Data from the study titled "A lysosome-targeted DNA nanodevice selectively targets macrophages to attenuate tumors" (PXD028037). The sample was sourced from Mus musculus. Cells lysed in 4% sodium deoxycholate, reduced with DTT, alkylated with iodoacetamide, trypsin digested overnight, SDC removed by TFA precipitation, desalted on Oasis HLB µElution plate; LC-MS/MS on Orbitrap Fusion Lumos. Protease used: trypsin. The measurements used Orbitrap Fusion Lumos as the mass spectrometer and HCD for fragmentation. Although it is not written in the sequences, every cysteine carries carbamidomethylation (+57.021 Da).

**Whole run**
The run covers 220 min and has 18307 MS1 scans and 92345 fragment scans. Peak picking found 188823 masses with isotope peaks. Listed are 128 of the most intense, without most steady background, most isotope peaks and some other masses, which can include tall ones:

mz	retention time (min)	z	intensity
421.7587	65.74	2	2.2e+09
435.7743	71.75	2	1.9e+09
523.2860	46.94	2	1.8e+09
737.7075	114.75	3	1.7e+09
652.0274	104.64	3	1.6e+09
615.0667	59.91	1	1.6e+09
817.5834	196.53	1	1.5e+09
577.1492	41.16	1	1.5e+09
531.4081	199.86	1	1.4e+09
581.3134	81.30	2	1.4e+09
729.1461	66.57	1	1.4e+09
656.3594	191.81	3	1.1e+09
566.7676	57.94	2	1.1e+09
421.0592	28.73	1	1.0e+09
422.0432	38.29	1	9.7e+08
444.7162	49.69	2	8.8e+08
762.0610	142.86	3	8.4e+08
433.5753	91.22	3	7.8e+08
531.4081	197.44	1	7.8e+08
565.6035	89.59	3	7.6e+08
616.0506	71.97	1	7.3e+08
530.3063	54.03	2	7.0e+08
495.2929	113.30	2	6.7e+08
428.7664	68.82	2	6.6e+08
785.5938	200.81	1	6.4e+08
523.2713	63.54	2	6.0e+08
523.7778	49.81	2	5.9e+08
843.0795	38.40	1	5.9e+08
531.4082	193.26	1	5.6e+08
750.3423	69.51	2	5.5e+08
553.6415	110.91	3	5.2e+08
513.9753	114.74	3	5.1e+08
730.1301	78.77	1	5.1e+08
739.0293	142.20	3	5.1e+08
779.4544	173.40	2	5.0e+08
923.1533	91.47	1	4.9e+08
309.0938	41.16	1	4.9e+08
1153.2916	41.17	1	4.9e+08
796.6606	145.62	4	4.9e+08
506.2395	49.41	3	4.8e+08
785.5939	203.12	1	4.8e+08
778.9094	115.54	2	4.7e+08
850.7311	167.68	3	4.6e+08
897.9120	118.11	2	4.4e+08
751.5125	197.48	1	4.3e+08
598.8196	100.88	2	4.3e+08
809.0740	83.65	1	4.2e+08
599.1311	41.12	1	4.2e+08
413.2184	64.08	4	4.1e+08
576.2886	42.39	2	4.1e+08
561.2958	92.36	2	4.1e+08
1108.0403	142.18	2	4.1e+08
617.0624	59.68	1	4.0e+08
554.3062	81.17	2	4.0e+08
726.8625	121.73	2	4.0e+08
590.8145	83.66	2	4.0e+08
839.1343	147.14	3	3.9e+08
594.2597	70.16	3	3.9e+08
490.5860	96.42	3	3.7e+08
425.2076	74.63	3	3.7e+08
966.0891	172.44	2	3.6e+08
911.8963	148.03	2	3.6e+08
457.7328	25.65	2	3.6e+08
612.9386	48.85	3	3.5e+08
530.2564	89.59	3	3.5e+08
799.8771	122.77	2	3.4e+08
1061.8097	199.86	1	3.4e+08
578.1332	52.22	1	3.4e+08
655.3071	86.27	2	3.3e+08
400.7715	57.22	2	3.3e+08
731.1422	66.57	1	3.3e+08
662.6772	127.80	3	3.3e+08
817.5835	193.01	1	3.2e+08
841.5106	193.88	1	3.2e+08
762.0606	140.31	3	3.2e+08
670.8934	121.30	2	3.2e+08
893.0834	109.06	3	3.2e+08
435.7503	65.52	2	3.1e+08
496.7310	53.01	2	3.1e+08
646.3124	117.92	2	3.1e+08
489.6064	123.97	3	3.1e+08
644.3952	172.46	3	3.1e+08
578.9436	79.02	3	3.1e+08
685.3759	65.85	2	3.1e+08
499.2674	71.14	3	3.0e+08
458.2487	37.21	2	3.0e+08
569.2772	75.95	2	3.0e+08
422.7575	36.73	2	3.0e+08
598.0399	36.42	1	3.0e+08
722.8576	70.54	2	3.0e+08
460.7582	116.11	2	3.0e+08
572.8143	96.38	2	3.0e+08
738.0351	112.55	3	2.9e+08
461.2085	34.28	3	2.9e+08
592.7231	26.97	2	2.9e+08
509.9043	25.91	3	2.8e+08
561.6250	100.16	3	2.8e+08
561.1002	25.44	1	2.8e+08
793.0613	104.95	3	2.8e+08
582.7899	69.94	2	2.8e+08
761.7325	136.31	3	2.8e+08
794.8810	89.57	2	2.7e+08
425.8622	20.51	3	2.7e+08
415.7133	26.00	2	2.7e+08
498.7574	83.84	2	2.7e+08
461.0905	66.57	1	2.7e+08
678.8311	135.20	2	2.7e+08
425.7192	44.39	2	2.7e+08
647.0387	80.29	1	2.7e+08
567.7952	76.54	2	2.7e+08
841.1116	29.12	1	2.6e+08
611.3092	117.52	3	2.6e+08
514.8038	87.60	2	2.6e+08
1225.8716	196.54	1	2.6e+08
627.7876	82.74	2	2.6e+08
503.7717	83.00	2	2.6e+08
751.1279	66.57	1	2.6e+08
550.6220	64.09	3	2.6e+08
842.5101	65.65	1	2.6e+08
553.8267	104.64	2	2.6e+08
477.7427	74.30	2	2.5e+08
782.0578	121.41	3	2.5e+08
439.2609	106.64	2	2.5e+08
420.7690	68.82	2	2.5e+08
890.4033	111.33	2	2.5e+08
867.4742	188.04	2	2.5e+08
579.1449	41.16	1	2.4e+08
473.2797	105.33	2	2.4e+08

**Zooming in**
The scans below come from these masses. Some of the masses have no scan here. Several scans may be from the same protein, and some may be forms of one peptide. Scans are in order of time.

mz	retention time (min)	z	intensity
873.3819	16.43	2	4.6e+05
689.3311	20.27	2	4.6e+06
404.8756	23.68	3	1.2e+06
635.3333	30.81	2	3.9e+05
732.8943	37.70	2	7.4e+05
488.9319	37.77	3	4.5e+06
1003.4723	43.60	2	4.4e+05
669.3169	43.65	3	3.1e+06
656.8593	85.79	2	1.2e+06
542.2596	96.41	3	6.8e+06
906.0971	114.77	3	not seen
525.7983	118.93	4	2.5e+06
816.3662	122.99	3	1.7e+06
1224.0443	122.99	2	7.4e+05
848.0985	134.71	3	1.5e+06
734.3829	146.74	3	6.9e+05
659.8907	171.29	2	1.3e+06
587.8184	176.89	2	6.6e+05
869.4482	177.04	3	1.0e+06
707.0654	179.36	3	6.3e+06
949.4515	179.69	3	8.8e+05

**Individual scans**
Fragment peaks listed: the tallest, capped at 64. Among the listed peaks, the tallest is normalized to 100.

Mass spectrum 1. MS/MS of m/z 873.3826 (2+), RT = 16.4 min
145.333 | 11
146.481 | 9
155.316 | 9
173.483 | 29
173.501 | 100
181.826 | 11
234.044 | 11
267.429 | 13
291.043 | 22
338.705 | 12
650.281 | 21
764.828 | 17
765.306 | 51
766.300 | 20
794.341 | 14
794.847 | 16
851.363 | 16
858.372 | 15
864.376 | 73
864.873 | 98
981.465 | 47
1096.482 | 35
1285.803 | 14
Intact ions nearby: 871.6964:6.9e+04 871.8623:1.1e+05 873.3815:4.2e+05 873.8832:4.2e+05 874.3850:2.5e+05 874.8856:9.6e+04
Top candidate: SAPKEDDASASTSQSSR with a sodium ion in place of a proton (+21.982 Da) (unlocalised)
Confidence: tentative
Other possibilities: none found
Source protein: Eukaryotic translation initiation factor 4B (Eif4b, Q8BGD9), if the peptide is right
Interpreted peaks:
mz,ion
650.281,b6
765.306,b7
794.341,y15++
794.847,y15++ iso1
864.376,precursor-H2O++
864.873,precursor-NH3++
981.465,y10
1096.482,y11

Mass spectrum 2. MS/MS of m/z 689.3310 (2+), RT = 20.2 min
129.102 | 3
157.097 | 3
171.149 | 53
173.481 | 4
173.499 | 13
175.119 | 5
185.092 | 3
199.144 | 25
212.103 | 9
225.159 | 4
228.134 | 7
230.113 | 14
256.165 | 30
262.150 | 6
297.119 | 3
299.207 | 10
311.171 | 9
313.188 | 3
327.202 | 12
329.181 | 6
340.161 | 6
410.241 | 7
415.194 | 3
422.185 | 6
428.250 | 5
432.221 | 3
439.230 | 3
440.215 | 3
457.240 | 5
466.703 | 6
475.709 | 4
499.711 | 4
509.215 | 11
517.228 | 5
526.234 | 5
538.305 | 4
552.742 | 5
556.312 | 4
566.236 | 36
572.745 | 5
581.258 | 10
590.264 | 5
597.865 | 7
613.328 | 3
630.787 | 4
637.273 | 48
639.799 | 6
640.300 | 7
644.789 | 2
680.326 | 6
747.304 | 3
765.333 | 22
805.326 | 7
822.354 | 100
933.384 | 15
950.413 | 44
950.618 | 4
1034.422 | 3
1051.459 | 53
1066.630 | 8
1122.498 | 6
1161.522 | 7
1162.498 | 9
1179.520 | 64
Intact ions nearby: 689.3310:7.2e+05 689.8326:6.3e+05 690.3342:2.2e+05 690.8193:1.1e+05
Top candidate: VVGATQGQAGSCSR
Confidence: confident
Other possibilities: none found
Source protein: Eukaryotic translation initiation factor 4B (Eif4b, Q8BGD9)
Interpreted peaks:
mz,ion
129.102,int(VG-CO)
157.097,int(VG)
171.149,a2
175.119,y1
199.144,b2
212.103,int(TQ-H2O)
228.134,int(VGA)
230.113,int(TQ)
256.165,b3
262.150,y2
299.207,a4
327.202,b4
329.181,int(VGAT)
410.241,b5-H2O
415.194,int(TQGQ)
422.185,y3
428.250,b5
466.703,y9-H2O++
475.709,y9++
509.215,y4
517.228,y10-H2O++
526.234,y10++
538.305,b6-H2O
552.742,y11-H2O++
556.312,b6
566.236,y5
581.258,y12-H2O++
590.264,y12++
613.328,b7
630.787,y13-H2O++
637.273,y6
639.799,y13++
640.300,y13++ iso1
680.326,precursor-H2O++
765.333,y7
805.326,y8-NH3
822.354,y8
933.384,y9-NH3
950.413,y9
1051.459,y10
1122.498,y11
1162.498,y12-NH3
1179.520,y12

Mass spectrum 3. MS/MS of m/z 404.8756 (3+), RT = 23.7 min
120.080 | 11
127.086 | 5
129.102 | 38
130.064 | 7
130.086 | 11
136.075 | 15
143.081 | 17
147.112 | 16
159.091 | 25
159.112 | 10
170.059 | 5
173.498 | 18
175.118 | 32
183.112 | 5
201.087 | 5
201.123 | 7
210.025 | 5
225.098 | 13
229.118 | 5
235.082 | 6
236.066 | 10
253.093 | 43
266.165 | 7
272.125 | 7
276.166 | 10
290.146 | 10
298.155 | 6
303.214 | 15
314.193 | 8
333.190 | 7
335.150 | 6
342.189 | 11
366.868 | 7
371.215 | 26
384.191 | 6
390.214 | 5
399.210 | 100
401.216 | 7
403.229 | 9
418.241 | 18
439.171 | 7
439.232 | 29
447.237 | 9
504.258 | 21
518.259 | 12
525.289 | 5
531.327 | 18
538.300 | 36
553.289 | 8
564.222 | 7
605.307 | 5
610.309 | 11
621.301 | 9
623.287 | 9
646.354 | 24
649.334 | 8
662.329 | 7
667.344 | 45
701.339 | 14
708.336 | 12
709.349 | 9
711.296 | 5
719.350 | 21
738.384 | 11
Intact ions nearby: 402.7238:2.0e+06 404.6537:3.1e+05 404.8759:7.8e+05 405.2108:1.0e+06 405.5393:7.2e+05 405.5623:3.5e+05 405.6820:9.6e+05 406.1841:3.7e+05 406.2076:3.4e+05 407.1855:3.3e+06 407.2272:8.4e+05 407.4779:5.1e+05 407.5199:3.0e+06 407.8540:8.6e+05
Top candidate: DHWKDLDRK
Confidence: confident
Other possibilities: none found
Source protein: Eukaryotic translation initiation factor 4B (Eif4b, Q8BGD9)
Interpreted peaks:
mz,ion
129.102,y1-H2O
130.086,y1-NH3
147.112,y1
159.091,imm(W)
225.098,a2
235.082,b2-H2O
253.093,b2
266.165,y4++
303.214,y2
401.216,y3-NH3
418.241,y3
439.171,b3
531.327,y4
646.354,y5

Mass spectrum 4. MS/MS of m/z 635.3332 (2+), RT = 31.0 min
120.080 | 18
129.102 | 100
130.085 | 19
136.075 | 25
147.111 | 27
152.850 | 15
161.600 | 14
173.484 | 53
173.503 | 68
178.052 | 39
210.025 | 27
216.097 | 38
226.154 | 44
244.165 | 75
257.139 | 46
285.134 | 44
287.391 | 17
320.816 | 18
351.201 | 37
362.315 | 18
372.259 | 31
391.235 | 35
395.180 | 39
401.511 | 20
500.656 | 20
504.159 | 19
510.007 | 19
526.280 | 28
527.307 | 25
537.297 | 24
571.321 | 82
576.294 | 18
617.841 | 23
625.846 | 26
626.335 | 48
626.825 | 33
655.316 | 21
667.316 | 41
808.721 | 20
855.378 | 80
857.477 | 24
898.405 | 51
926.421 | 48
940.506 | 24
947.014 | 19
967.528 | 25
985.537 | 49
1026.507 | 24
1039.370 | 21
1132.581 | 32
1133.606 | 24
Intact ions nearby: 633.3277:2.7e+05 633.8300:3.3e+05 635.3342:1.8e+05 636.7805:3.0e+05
Top candidate: HFQLEQDKPK
Confidence: confident
Other possibilities: none found
Source protein: Fatty acid synthase (Fasn, P19096)
Interpreted peaks:
mz,ion
120.080,imm(F)
129.102,y1-H2O
130.085,y1-NH3
147.111,y1
226.154,y2-H2O
244.165,y2
257.139,a2
285.134,b2
372.259,y3
395.180,b3-H2O
526.280,b4
626.335,precursor-H2O++
626.825,precursor-NH3++
655.316,b5
857.477,y7
898.405,b7
967.528,y8-H2O
985.537,y8
1026.507,b8
1132.581,y9

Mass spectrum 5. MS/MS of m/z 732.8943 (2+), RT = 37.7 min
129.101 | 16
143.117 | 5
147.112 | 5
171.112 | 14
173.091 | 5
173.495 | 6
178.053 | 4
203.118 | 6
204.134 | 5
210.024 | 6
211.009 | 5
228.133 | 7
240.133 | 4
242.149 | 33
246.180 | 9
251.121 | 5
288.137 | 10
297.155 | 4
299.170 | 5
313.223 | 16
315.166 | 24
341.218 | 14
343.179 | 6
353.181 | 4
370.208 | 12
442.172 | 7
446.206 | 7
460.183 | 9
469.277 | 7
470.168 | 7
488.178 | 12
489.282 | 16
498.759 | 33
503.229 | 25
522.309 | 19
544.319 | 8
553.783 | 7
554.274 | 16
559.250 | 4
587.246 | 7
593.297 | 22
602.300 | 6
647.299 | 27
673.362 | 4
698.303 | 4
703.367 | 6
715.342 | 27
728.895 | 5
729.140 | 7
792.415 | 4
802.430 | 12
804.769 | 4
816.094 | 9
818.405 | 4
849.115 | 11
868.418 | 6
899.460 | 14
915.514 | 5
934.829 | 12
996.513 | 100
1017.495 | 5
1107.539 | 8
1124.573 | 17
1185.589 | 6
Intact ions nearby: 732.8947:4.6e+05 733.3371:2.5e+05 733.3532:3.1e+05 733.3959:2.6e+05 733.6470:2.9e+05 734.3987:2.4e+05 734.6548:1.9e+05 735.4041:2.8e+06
Top candidate: VAAVQPPEEGPSRK
Confidence: confident
Other possibilities: none found
Source protein: Eukaryotic translation initiation factor 4B (Eif4b, Q8BGD9)
Interpreted peaks:
mz,ion
129.101,y1-H2O
143.117,a2
147.112,y1
171.112,b2
242.149,b3
299.170,int(AVQ)
313.223,a4
341.218,b4
370.208,int(AAVQ)
469.277,b5
498.759,y9++
544.319,y5
553.783,y10-H2O++
554.274,y10-NH3++
673.362,y6
792.415,b8
899.460,y8
996.513,y9
1107.539,y10-NH3
1124.573,y10

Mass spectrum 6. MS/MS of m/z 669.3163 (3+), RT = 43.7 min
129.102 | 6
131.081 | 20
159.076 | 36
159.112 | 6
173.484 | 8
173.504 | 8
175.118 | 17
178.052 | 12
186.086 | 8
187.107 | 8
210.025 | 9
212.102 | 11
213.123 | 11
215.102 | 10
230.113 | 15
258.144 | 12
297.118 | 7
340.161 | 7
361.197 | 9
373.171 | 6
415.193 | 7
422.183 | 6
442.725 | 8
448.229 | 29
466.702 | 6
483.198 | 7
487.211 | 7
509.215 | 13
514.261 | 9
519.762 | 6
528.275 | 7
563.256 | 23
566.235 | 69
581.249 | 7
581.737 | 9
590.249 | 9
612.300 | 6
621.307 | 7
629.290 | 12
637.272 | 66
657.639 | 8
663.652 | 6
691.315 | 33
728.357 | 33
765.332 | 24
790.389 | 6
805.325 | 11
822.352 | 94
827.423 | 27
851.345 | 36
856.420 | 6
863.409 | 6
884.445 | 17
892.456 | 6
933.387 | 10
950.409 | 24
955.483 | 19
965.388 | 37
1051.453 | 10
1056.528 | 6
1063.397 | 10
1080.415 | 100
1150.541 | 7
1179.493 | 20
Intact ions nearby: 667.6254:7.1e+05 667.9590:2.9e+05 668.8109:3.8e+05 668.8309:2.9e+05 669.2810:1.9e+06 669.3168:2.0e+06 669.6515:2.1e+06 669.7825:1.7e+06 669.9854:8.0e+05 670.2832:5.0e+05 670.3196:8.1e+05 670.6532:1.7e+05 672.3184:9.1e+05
Relative to scan 2, the neutral mass is about 628.28 Da heavier. The peaks in common include scan 2's y3, y4, y5, y6, y7, y8, y9 and y10. Moved by the same mass: that scan's b2 to 827.423 (b8 here), b3 to 884.445 (b9 here), b4 to 955.483 (b10 here), b5 to 1056.528 (b11 here).
Top candidate: DGNKVDVVGATQGQAGSCSR
Confidence: confident
Other possibilities: none found
Source protein: Eukaryotic translation initiation factor 4B (Eif4b, Q8BGD9)
Interpreted peaks:
mz,ion
175.118,y1
186.086,int(QG)
187.107,int(VD-CO)
212.102,int(TQ-H2O)
215.102,int(VD)
230.113,int(TQ)
415.193,b4
422.183,y3
442.725,b9++
466.702,y9-H2O++
509.215,y4
514.261,b5
519.762,b11-H2O++
566.235,y5
612.300,b13-H2O++
621.307,b13++
629.290,b6
637.272,y6
728.357,b7
765.332,y7
805.325,y8-NH3
822.352,y8
827.423,b8
884.445,b9
933.387,y9-NH3
950.409,y9
955.483,b10
1051.453,y10
1056.528,b11
Probable second peptide in the scan: SAVDNCQDSWR, 2+, precursor 669.28. Ions: b2 159.076, b3 258.144, y2 361.197, b4 373.171, y3 448.229, b5 487.211, y4 563.256, y5 691.315, y6 851.345, y7 965.388, y8 1080.415

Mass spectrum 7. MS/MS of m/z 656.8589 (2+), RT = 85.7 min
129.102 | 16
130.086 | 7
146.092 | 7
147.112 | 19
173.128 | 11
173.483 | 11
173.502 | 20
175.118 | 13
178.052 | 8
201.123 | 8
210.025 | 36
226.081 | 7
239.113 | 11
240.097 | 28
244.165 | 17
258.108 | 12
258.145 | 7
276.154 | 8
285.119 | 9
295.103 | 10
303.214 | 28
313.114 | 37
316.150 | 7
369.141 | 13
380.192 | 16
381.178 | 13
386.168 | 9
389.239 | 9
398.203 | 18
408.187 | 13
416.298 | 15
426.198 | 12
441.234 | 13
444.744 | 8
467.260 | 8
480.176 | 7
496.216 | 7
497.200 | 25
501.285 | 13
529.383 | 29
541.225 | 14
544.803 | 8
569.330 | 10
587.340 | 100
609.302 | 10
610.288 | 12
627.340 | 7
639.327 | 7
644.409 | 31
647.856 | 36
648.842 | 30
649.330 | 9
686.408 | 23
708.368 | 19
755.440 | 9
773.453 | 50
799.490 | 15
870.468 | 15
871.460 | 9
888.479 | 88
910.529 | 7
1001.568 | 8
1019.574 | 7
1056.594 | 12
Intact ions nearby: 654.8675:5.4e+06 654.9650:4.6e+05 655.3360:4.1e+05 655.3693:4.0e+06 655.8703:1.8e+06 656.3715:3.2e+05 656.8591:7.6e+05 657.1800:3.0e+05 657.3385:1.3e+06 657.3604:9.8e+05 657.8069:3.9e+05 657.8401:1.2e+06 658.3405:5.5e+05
Top candidate: QQEQLVPTLEK
Confidence: confident
Other possibilities: none found
Source protein: Fatty acid synthase (Fasn, P19096)
Interpreted peaks:
mz,ion
129.102,y1-H2O
130.086,y1-NH3
147.112,y1
239.113,b2-H2O
240.097,b2-NH3
258.145,y2-H2O
276.154,y2
369.141,b3-NH3
386.168,b3
389.239,y3
441.234,int(PTLE)
496.216,b4-H2O
497.200,b4-NH3
569.330,y5-H2O
587.340,y5
609.302,b5-H2O
610.288,b5-NH3
647.856,precursor-H2O++
686.408,y6
708.368,b6-H2O
799.490,y7
910.529,y8-NH3
1056.594,y9

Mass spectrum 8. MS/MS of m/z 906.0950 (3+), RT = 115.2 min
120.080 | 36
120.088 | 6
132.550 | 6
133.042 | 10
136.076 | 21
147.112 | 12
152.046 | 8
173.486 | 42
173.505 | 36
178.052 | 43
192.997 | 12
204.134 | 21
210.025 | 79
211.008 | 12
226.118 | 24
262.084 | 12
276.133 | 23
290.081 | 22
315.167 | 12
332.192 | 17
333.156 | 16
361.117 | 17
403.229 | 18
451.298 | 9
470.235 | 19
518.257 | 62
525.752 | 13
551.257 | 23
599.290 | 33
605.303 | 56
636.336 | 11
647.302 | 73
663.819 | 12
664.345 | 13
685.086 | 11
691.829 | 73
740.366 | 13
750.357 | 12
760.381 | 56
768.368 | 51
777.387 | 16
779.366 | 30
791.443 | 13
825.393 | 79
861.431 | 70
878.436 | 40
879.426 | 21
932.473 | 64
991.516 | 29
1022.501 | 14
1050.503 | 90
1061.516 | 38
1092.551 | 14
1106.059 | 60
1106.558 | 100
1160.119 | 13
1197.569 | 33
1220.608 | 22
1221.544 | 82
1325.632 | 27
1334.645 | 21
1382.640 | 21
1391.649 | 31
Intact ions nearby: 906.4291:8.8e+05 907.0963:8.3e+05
Top candidate: LRGYDYGPQFQGICEATLEGEQGK
Confidence: confident
Other possibilities: none found
Source protein: Fatty acid synthase (Fasn, P19096)
Interpreted peaks:
mz,ion
120.080,imm(F)
133.042,imm(C(cam))
136.076,imm(Y)
147.112,y1
204.134,y2
226.118,int(PQ)
262.084,int(CE-CO)
276.133,int(QF)
290.081,int(CE)
315.167,y3-NH3
332.192,y3
333.156,int(FQG)
361.117,int(CEA)
518.257,y5
525.752,b9++
599.290,b10++
605.303,b5
647.302,y6
691.829,b12++
750.357,b6-H2O
760.381,y7
768.368,b6
825.393,b7
861.431,y8
932.473,y9
1022.501,a9
1050.503,b9
1061.516,y10
1197.569,b10
1221.544,y11
1325.632,b11
1334.645,y12
1382.640,b12
1391.649,y13

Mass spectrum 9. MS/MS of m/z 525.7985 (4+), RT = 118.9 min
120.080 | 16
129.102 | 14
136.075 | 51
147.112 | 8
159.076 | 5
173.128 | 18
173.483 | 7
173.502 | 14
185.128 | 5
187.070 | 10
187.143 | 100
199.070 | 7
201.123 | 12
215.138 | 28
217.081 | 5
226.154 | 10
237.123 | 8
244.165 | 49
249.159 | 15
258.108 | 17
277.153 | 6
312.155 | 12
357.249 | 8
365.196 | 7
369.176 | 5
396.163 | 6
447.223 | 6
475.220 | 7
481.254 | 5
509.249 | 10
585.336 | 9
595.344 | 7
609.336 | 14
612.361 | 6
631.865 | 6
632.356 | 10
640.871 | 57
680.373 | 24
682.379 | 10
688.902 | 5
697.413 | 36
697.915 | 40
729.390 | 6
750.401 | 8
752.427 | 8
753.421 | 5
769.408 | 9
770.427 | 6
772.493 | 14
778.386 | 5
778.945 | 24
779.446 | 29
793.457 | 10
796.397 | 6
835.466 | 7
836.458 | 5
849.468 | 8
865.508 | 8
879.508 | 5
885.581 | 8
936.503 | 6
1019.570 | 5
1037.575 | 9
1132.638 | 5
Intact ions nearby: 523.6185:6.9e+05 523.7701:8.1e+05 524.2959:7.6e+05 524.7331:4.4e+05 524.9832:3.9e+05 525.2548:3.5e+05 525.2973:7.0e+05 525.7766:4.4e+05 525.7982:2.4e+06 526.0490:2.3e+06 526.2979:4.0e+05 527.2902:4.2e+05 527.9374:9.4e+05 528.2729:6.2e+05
Top candidate: TLESLYLGSNHISSIKLPK
Confidence: confident
Other possibilities: none found
Source protein: CD180 antigen (Cd180, Q62192)
Interpreted peaks:
mz,ion
129.102,y1-H2O
136.075,imm(Y)
147.112,y1
173.128,int(SL-CO)
187.143,a2
199.070,int(ES-H2O)
201.123,int(SL)
215.138,b2
217.081,int(ES)
226.154,y2-H2O
244.165,y2
249.159,int(LY-CO)
277.153,int(LY)
357.249,y3
365.196,int(NHI)
396.163,int(GSNH)
612.361,y11++
631.865,y12-H2O++
632.356,y12-NH3++
640.871,y12++
688.902,y13-NH3++
697.413,y13++
697.915,y13++ iso1
770.427,y14-NH3++
772.493,y7
778.945,y14++
779.446,y14++ iso1
885.581,y8

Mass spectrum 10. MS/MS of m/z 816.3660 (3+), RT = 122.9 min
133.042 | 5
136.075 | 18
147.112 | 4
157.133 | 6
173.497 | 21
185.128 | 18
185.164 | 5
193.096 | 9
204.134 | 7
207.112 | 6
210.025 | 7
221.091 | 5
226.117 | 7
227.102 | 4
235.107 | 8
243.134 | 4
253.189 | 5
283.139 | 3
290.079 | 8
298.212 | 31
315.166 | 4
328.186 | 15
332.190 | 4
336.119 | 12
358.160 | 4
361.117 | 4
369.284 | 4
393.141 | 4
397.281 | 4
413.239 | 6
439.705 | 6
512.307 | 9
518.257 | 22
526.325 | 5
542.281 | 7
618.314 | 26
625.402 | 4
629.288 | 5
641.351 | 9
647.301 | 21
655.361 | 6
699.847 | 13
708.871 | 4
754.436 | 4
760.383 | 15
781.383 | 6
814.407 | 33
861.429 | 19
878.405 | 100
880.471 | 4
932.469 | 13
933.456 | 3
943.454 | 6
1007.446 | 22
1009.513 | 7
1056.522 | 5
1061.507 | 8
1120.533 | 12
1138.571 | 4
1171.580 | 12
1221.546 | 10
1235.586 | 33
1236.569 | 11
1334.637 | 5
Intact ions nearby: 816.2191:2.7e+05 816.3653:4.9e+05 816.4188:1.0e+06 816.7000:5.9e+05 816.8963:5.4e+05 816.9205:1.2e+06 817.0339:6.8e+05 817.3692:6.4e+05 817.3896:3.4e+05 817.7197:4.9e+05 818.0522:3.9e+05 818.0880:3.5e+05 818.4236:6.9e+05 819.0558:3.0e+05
Compared with scan 8, the neutral mass is about 269.19 Da lighter. Recurring here: that scan's y5, y6, y7, y8, y9, y10, y11 and y12. Shifted by that mass: that scan's b5 to 336.119 (b3 here).
Top candidate: GYDYGPQFQGICEATLEGEQGK
Confidence: confident
Other possibilities: none found
Source protein: Fatty acid synthase (Fasn, P19096)
Interpreted peaks:
mz,ion
133.042,imm(C(cam))
136.075,imm(Y)
147.112,y1
193.096,a2
204.134,y2
221.091,b2
283.139,int(GPQ)
315.166,y3-NH3
332.190,y3
336.119,b3
361.117,int(CEA)
518.257,y5
629.288,y6-H2O
647.301,y6
760.383,y7
861.429,y8
932.469,y9
1061.507,y10
1221.546,y11
1334.637,y12
Probable second peptide in the scan: AILVDLEPGTM[Oxidation]DSVR, 2+, precursor 816.42. Ions: b2 185.128, b3 298.212, b4 397.281, b5 512.307, b7 754.436, y8 878.405, y9 1007.446, y10 1120.533

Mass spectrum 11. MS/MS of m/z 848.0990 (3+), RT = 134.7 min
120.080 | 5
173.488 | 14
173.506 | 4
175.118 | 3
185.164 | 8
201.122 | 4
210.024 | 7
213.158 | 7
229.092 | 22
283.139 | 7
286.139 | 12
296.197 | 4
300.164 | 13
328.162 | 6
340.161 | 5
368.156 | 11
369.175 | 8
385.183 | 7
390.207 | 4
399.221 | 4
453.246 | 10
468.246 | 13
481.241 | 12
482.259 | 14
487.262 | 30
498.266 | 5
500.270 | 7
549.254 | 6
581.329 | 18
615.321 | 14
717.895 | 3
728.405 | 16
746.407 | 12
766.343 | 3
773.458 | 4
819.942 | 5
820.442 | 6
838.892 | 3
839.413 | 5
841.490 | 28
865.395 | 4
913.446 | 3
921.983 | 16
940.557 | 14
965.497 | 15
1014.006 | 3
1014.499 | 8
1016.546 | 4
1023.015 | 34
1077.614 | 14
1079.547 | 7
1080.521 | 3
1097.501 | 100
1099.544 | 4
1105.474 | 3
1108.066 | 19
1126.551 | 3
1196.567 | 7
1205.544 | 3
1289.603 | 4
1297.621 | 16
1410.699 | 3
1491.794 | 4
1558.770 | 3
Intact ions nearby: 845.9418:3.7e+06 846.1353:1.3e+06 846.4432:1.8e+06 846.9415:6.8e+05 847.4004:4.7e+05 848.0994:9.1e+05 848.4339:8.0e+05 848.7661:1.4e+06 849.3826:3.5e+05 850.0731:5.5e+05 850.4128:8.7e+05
Top candidate: GGNVGIN[Deamidated]SFGFGGSNVHVILQPNTR
Confidence: confident
Other possibilities: none found
Source protein: Fatty acid synthase (Fasn, P19096)
Interpreted peaks:
mz,ion
120.080,imm(F)
175.118,y1
185.164,int(VI-CO)
213.158,int(VI)
229.092,b3
286.139,int(GIN[Deamidated])
300.164,a4
328.162,b4
340.161,int(QPN)
368.156,b5-NH3
385.183,b5
390.207,y3
453.246,int(LQPN)
481.241,b6-NH3
487.262,y4
498.266,b6
615.321,y5
717.895,y13++
728.405,y6
746.407,y14++
819.942,y15++
820.442,y15++ iso1
841.490,y7
921.983,y17++
940.557,y8
965.497,y18++
1014.006,y19-H2O++
1014.499,y19-NH3++
1023.015,y19++
1077.614,y9
1079.547,y20++
1099.544,y21-NH3++
1108.066,y21++
1491.794,y14

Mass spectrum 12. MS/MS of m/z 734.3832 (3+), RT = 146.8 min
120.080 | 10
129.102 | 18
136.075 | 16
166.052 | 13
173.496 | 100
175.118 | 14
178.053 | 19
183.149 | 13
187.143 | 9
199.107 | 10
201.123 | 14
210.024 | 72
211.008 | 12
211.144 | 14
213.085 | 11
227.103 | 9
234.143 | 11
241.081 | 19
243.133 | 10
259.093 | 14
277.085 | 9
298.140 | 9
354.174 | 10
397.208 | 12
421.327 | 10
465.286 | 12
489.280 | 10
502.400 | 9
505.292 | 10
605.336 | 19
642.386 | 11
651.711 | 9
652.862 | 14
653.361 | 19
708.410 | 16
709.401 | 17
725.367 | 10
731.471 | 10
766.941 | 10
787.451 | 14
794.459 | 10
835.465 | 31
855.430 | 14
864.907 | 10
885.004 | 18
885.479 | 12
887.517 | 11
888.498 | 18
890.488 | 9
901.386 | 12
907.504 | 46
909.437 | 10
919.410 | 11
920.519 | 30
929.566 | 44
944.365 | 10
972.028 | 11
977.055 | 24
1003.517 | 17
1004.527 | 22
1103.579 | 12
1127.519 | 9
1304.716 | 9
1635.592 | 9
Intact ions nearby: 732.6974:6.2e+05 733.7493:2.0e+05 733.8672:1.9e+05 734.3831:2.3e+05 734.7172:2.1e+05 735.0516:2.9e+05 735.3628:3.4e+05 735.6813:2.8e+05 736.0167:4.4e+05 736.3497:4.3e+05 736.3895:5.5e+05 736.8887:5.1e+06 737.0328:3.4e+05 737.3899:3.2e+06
Top candidate: no peptide assigned

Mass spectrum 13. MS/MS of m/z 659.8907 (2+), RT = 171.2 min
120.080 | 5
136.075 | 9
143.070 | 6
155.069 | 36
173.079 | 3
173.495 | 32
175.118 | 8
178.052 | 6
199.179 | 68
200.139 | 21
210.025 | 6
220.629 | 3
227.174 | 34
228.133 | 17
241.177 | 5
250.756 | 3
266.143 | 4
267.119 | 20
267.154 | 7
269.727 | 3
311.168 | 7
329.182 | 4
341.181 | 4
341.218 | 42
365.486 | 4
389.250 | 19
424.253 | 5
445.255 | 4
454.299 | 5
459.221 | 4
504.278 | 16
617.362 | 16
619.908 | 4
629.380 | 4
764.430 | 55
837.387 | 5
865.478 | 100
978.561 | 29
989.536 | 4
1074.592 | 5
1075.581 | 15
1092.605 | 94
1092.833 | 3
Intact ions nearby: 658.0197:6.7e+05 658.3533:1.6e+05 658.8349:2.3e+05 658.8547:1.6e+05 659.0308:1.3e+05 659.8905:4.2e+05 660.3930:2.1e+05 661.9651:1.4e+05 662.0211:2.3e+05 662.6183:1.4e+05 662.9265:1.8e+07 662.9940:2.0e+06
Top candidate: LINLTFLDLTR
Confidence: confident
Other possibilities: none found
Source protein: CD180 antigen (Cd180, Q62192)
Interpreted peaks:
mz,ion
120.080,imm(F)
175.118,y1
199.179,a2
200.139,int(IN-CO)
227.174,b2
228.133,int(IN)
329.182,int(NLT)
341.218,b3
389.250,y3
454.299,b4
504.278,y4
617.362,y5
764.430,y6
865.478,y7
978.561,y8
1074.592,y9-H2O
1075.581,y9-NH3
1092.605,y9

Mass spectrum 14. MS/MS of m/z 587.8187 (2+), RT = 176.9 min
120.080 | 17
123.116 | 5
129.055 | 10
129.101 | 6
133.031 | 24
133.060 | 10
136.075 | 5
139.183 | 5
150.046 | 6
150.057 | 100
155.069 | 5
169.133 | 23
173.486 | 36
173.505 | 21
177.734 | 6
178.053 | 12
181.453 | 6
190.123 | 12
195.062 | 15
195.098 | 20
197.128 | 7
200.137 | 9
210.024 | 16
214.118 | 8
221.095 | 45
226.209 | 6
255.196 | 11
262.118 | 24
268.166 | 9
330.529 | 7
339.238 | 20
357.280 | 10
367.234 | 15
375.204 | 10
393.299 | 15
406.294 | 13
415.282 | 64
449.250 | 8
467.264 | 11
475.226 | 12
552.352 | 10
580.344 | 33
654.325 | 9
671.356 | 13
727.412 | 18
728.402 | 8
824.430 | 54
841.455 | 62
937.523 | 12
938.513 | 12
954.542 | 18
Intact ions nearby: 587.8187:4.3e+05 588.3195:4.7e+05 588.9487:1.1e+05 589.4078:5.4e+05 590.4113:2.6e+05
Top candidate: LGPVGGVFNLAM
Confidence: confident
Other possibilities: none found
Source protein: Fatty acid synthase (Fasn, P19096)
Interpreted peaks:
mz,ion
120.080,imm(F)
150.057,y1
169.133,int(PV-CO)
197.128,int(PV)
214.118,int(VGG)
221.095,y2
262.118,int(FN)
268.166,b3
339.238,a4
367.234,b4
375.204,int(FNL)
552.352,a7
580.344,b7
727.412,b8
824.430,b9-NH3
841.455,b9
954.542,b10

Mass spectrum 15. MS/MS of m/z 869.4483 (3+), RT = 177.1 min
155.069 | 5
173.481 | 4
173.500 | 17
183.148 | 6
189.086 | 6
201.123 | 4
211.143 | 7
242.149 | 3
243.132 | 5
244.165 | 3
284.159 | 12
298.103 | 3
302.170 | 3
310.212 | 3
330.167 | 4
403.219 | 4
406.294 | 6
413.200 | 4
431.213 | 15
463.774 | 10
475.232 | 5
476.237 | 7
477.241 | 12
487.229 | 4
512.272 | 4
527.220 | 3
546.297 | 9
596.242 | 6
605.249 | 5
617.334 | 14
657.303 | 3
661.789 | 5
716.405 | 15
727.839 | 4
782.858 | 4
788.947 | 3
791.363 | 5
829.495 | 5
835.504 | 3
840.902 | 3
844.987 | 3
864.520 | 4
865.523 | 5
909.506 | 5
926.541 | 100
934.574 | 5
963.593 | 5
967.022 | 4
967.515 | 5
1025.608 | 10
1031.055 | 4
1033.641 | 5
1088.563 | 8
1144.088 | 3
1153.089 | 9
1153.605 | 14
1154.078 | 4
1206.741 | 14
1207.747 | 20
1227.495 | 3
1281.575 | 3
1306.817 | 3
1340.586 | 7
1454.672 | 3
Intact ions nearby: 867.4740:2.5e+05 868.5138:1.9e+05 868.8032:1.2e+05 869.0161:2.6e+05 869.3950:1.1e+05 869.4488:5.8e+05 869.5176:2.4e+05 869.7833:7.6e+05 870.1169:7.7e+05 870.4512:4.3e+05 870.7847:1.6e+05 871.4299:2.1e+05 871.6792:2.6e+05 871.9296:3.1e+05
Top candidate: TSIEDQDELSSLLQVPLVAGTVNR with a sodium ion in place of a proton (+21.982 Da); the site is not settled
Confidence: fairly confident
Other possibilities: none found
Source protein: Eukaryotic translation initiation factor 6 (Eif6, O55135)
Interpreted peaks:
mz,ion
183.148,int(PL-CO)
189.086,b2
201.123,int(SI)
211.143,int(PL)
242.149,int(LQ)
243.132,int(IE)
284.159,b3-H2O
302.170,b3
310.212,int(VPL)
330.167,int(SIE)
403.219,a4
413.200,b4-H2O
431.213,b4
463.774,y9++
546.297,y5
617.334,y6
716.405,y7
829.495,y8
909.506,y17++
926.541,y9
967.022,y18++
967.515,y18++ iso1
1025.608,y10
1031.055,y19++
1088.563,y20++
1144.088,y21-H2O++
1153.089,y21++
1227.495,b11
1340.586,b12

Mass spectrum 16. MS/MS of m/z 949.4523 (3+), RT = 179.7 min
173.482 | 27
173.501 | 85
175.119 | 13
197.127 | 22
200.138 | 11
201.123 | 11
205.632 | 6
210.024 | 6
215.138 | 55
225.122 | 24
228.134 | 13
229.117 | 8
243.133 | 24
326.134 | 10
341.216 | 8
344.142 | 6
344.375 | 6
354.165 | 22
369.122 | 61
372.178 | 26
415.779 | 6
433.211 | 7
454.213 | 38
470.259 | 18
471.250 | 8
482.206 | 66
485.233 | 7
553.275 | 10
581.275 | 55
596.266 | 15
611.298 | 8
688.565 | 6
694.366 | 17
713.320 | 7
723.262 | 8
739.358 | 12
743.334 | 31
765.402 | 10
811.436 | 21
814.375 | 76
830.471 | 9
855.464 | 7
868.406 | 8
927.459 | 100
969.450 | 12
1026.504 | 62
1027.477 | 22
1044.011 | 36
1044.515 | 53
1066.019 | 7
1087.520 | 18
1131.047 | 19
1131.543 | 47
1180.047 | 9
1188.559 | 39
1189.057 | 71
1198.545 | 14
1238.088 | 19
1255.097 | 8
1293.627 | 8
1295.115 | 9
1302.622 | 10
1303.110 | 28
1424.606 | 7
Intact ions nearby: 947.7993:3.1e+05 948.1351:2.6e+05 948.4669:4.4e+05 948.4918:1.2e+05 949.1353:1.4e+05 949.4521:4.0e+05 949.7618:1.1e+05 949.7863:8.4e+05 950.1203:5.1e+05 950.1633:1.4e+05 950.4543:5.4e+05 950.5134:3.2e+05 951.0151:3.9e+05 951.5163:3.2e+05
Top candidate: EIEVDSSPSVLEILDTAGTEQFASMR + a sodium ion in place of a proton (+21.982 Da) (site open)
Confidence: tentative
Other possibilities: none found
Source protein: Ras-related protein Rap-2c (Rap2c, Q8BU31) (or a close relative), if the peptide is right
Interpreted peaks:
mz,ion
175.119,y1
215.138,a2
225.122,b2-H2O
243.133,b2
354.165,b3-H2O
372.178,b3
471.250,b4
485.233,y8++
611.298,y5
739.358,y6
868.406,y7
969.450,y8
1044.011,y19++
1044.515,y19++ iso1
1087.520,y20++
1131.047,y21++
1131.543,y21++ iso1
1180.047,y22-NH3++
1188.559,y22++
1189.057,y22++ iso1
1198.545,y11
1238.088,y23++
1293.627,y24-H2O++
1302.622,y24++

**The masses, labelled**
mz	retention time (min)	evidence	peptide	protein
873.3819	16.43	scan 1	SAPKEDDASASTSQSSR, carrying a sodium ion in place of a proton (+21.982 Da) at an undetermined site (only a guess)	Eif4b, if the peptide is right
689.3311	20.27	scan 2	VVGATQGQAGSCSR	Eif4b
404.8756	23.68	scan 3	DHWKDLDRK	Eif4b
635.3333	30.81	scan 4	HFQLEQDKPK	Fasn
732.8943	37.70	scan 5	VAAVQPPEEGPSRK	Eif4b
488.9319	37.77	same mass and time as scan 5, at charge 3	VAAVQPPEEGPSRK	Eif4b
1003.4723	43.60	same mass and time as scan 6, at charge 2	DGNKVDVVGATQGQAGSCSR	Eif4b
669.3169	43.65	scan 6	DGNKVDVVGATQGQAGSCSR	Eif4b
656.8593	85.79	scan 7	QQEQLVPTLEK	Fasn
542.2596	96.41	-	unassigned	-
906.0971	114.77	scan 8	LRGYDYGPQFQGICEATLEGEQGK	Fasn
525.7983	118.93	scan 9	TLESLYLGSNHISSIKLPK	Cd180
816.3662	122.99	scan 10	GYDYGPQFQGICEATLEGEQGK	Fasn
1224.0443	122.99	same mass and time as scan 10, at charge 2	GYDYGPQFQGICEATLEGEQGK	Fasn
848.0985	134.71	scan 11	GGNVGIN[Deamidated]SFGFGGSNVHVILQPNTR	Fasn
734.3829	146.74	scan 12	unassigned	-
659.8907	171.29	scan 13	LINLTFLDLTR	Cd180
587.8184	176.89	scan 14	LGPVGGVFNLAM	Fasn
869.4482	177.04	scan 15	TSIEDQDELSSLLQVPLVAGTVNR with a sodium ion in place of a proton (+21.982 Da); the site is not settled	Eif6
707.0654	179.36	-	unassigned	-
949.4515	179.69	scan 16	EIEVDSSPSVLEILDTAGTEQFASMR and a sodium ion in place of a proton (+21.982 Da), position not fixed by the fragments (only a guess)	Rap2c (or a close relative), if the peptide is right

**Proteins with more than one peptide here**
- Scans 2, 3, 5 and 6: 4 peptides of Eukaryotic translation initiation factor 4B (Eif4b, Q8BGD9). These scans cover residues 512-545 and 554-562 of its 611 residues. Scan 1 may belong here too.
- Scans 4, 7, 8, 10, 11 and 14: 6 peptides of Fatty acid synthase (Fasn, P19096). These scans cover residues 385-409, 997-1020, 1107-1117, 1509-1518 and 1955-1966 of its 2504 residues.
- Scans 9 and 13: 2 peptides of CD180 antigen (Cd180, Q62192). These scans cover residues 76-86 and 150-168 of its 661 residues.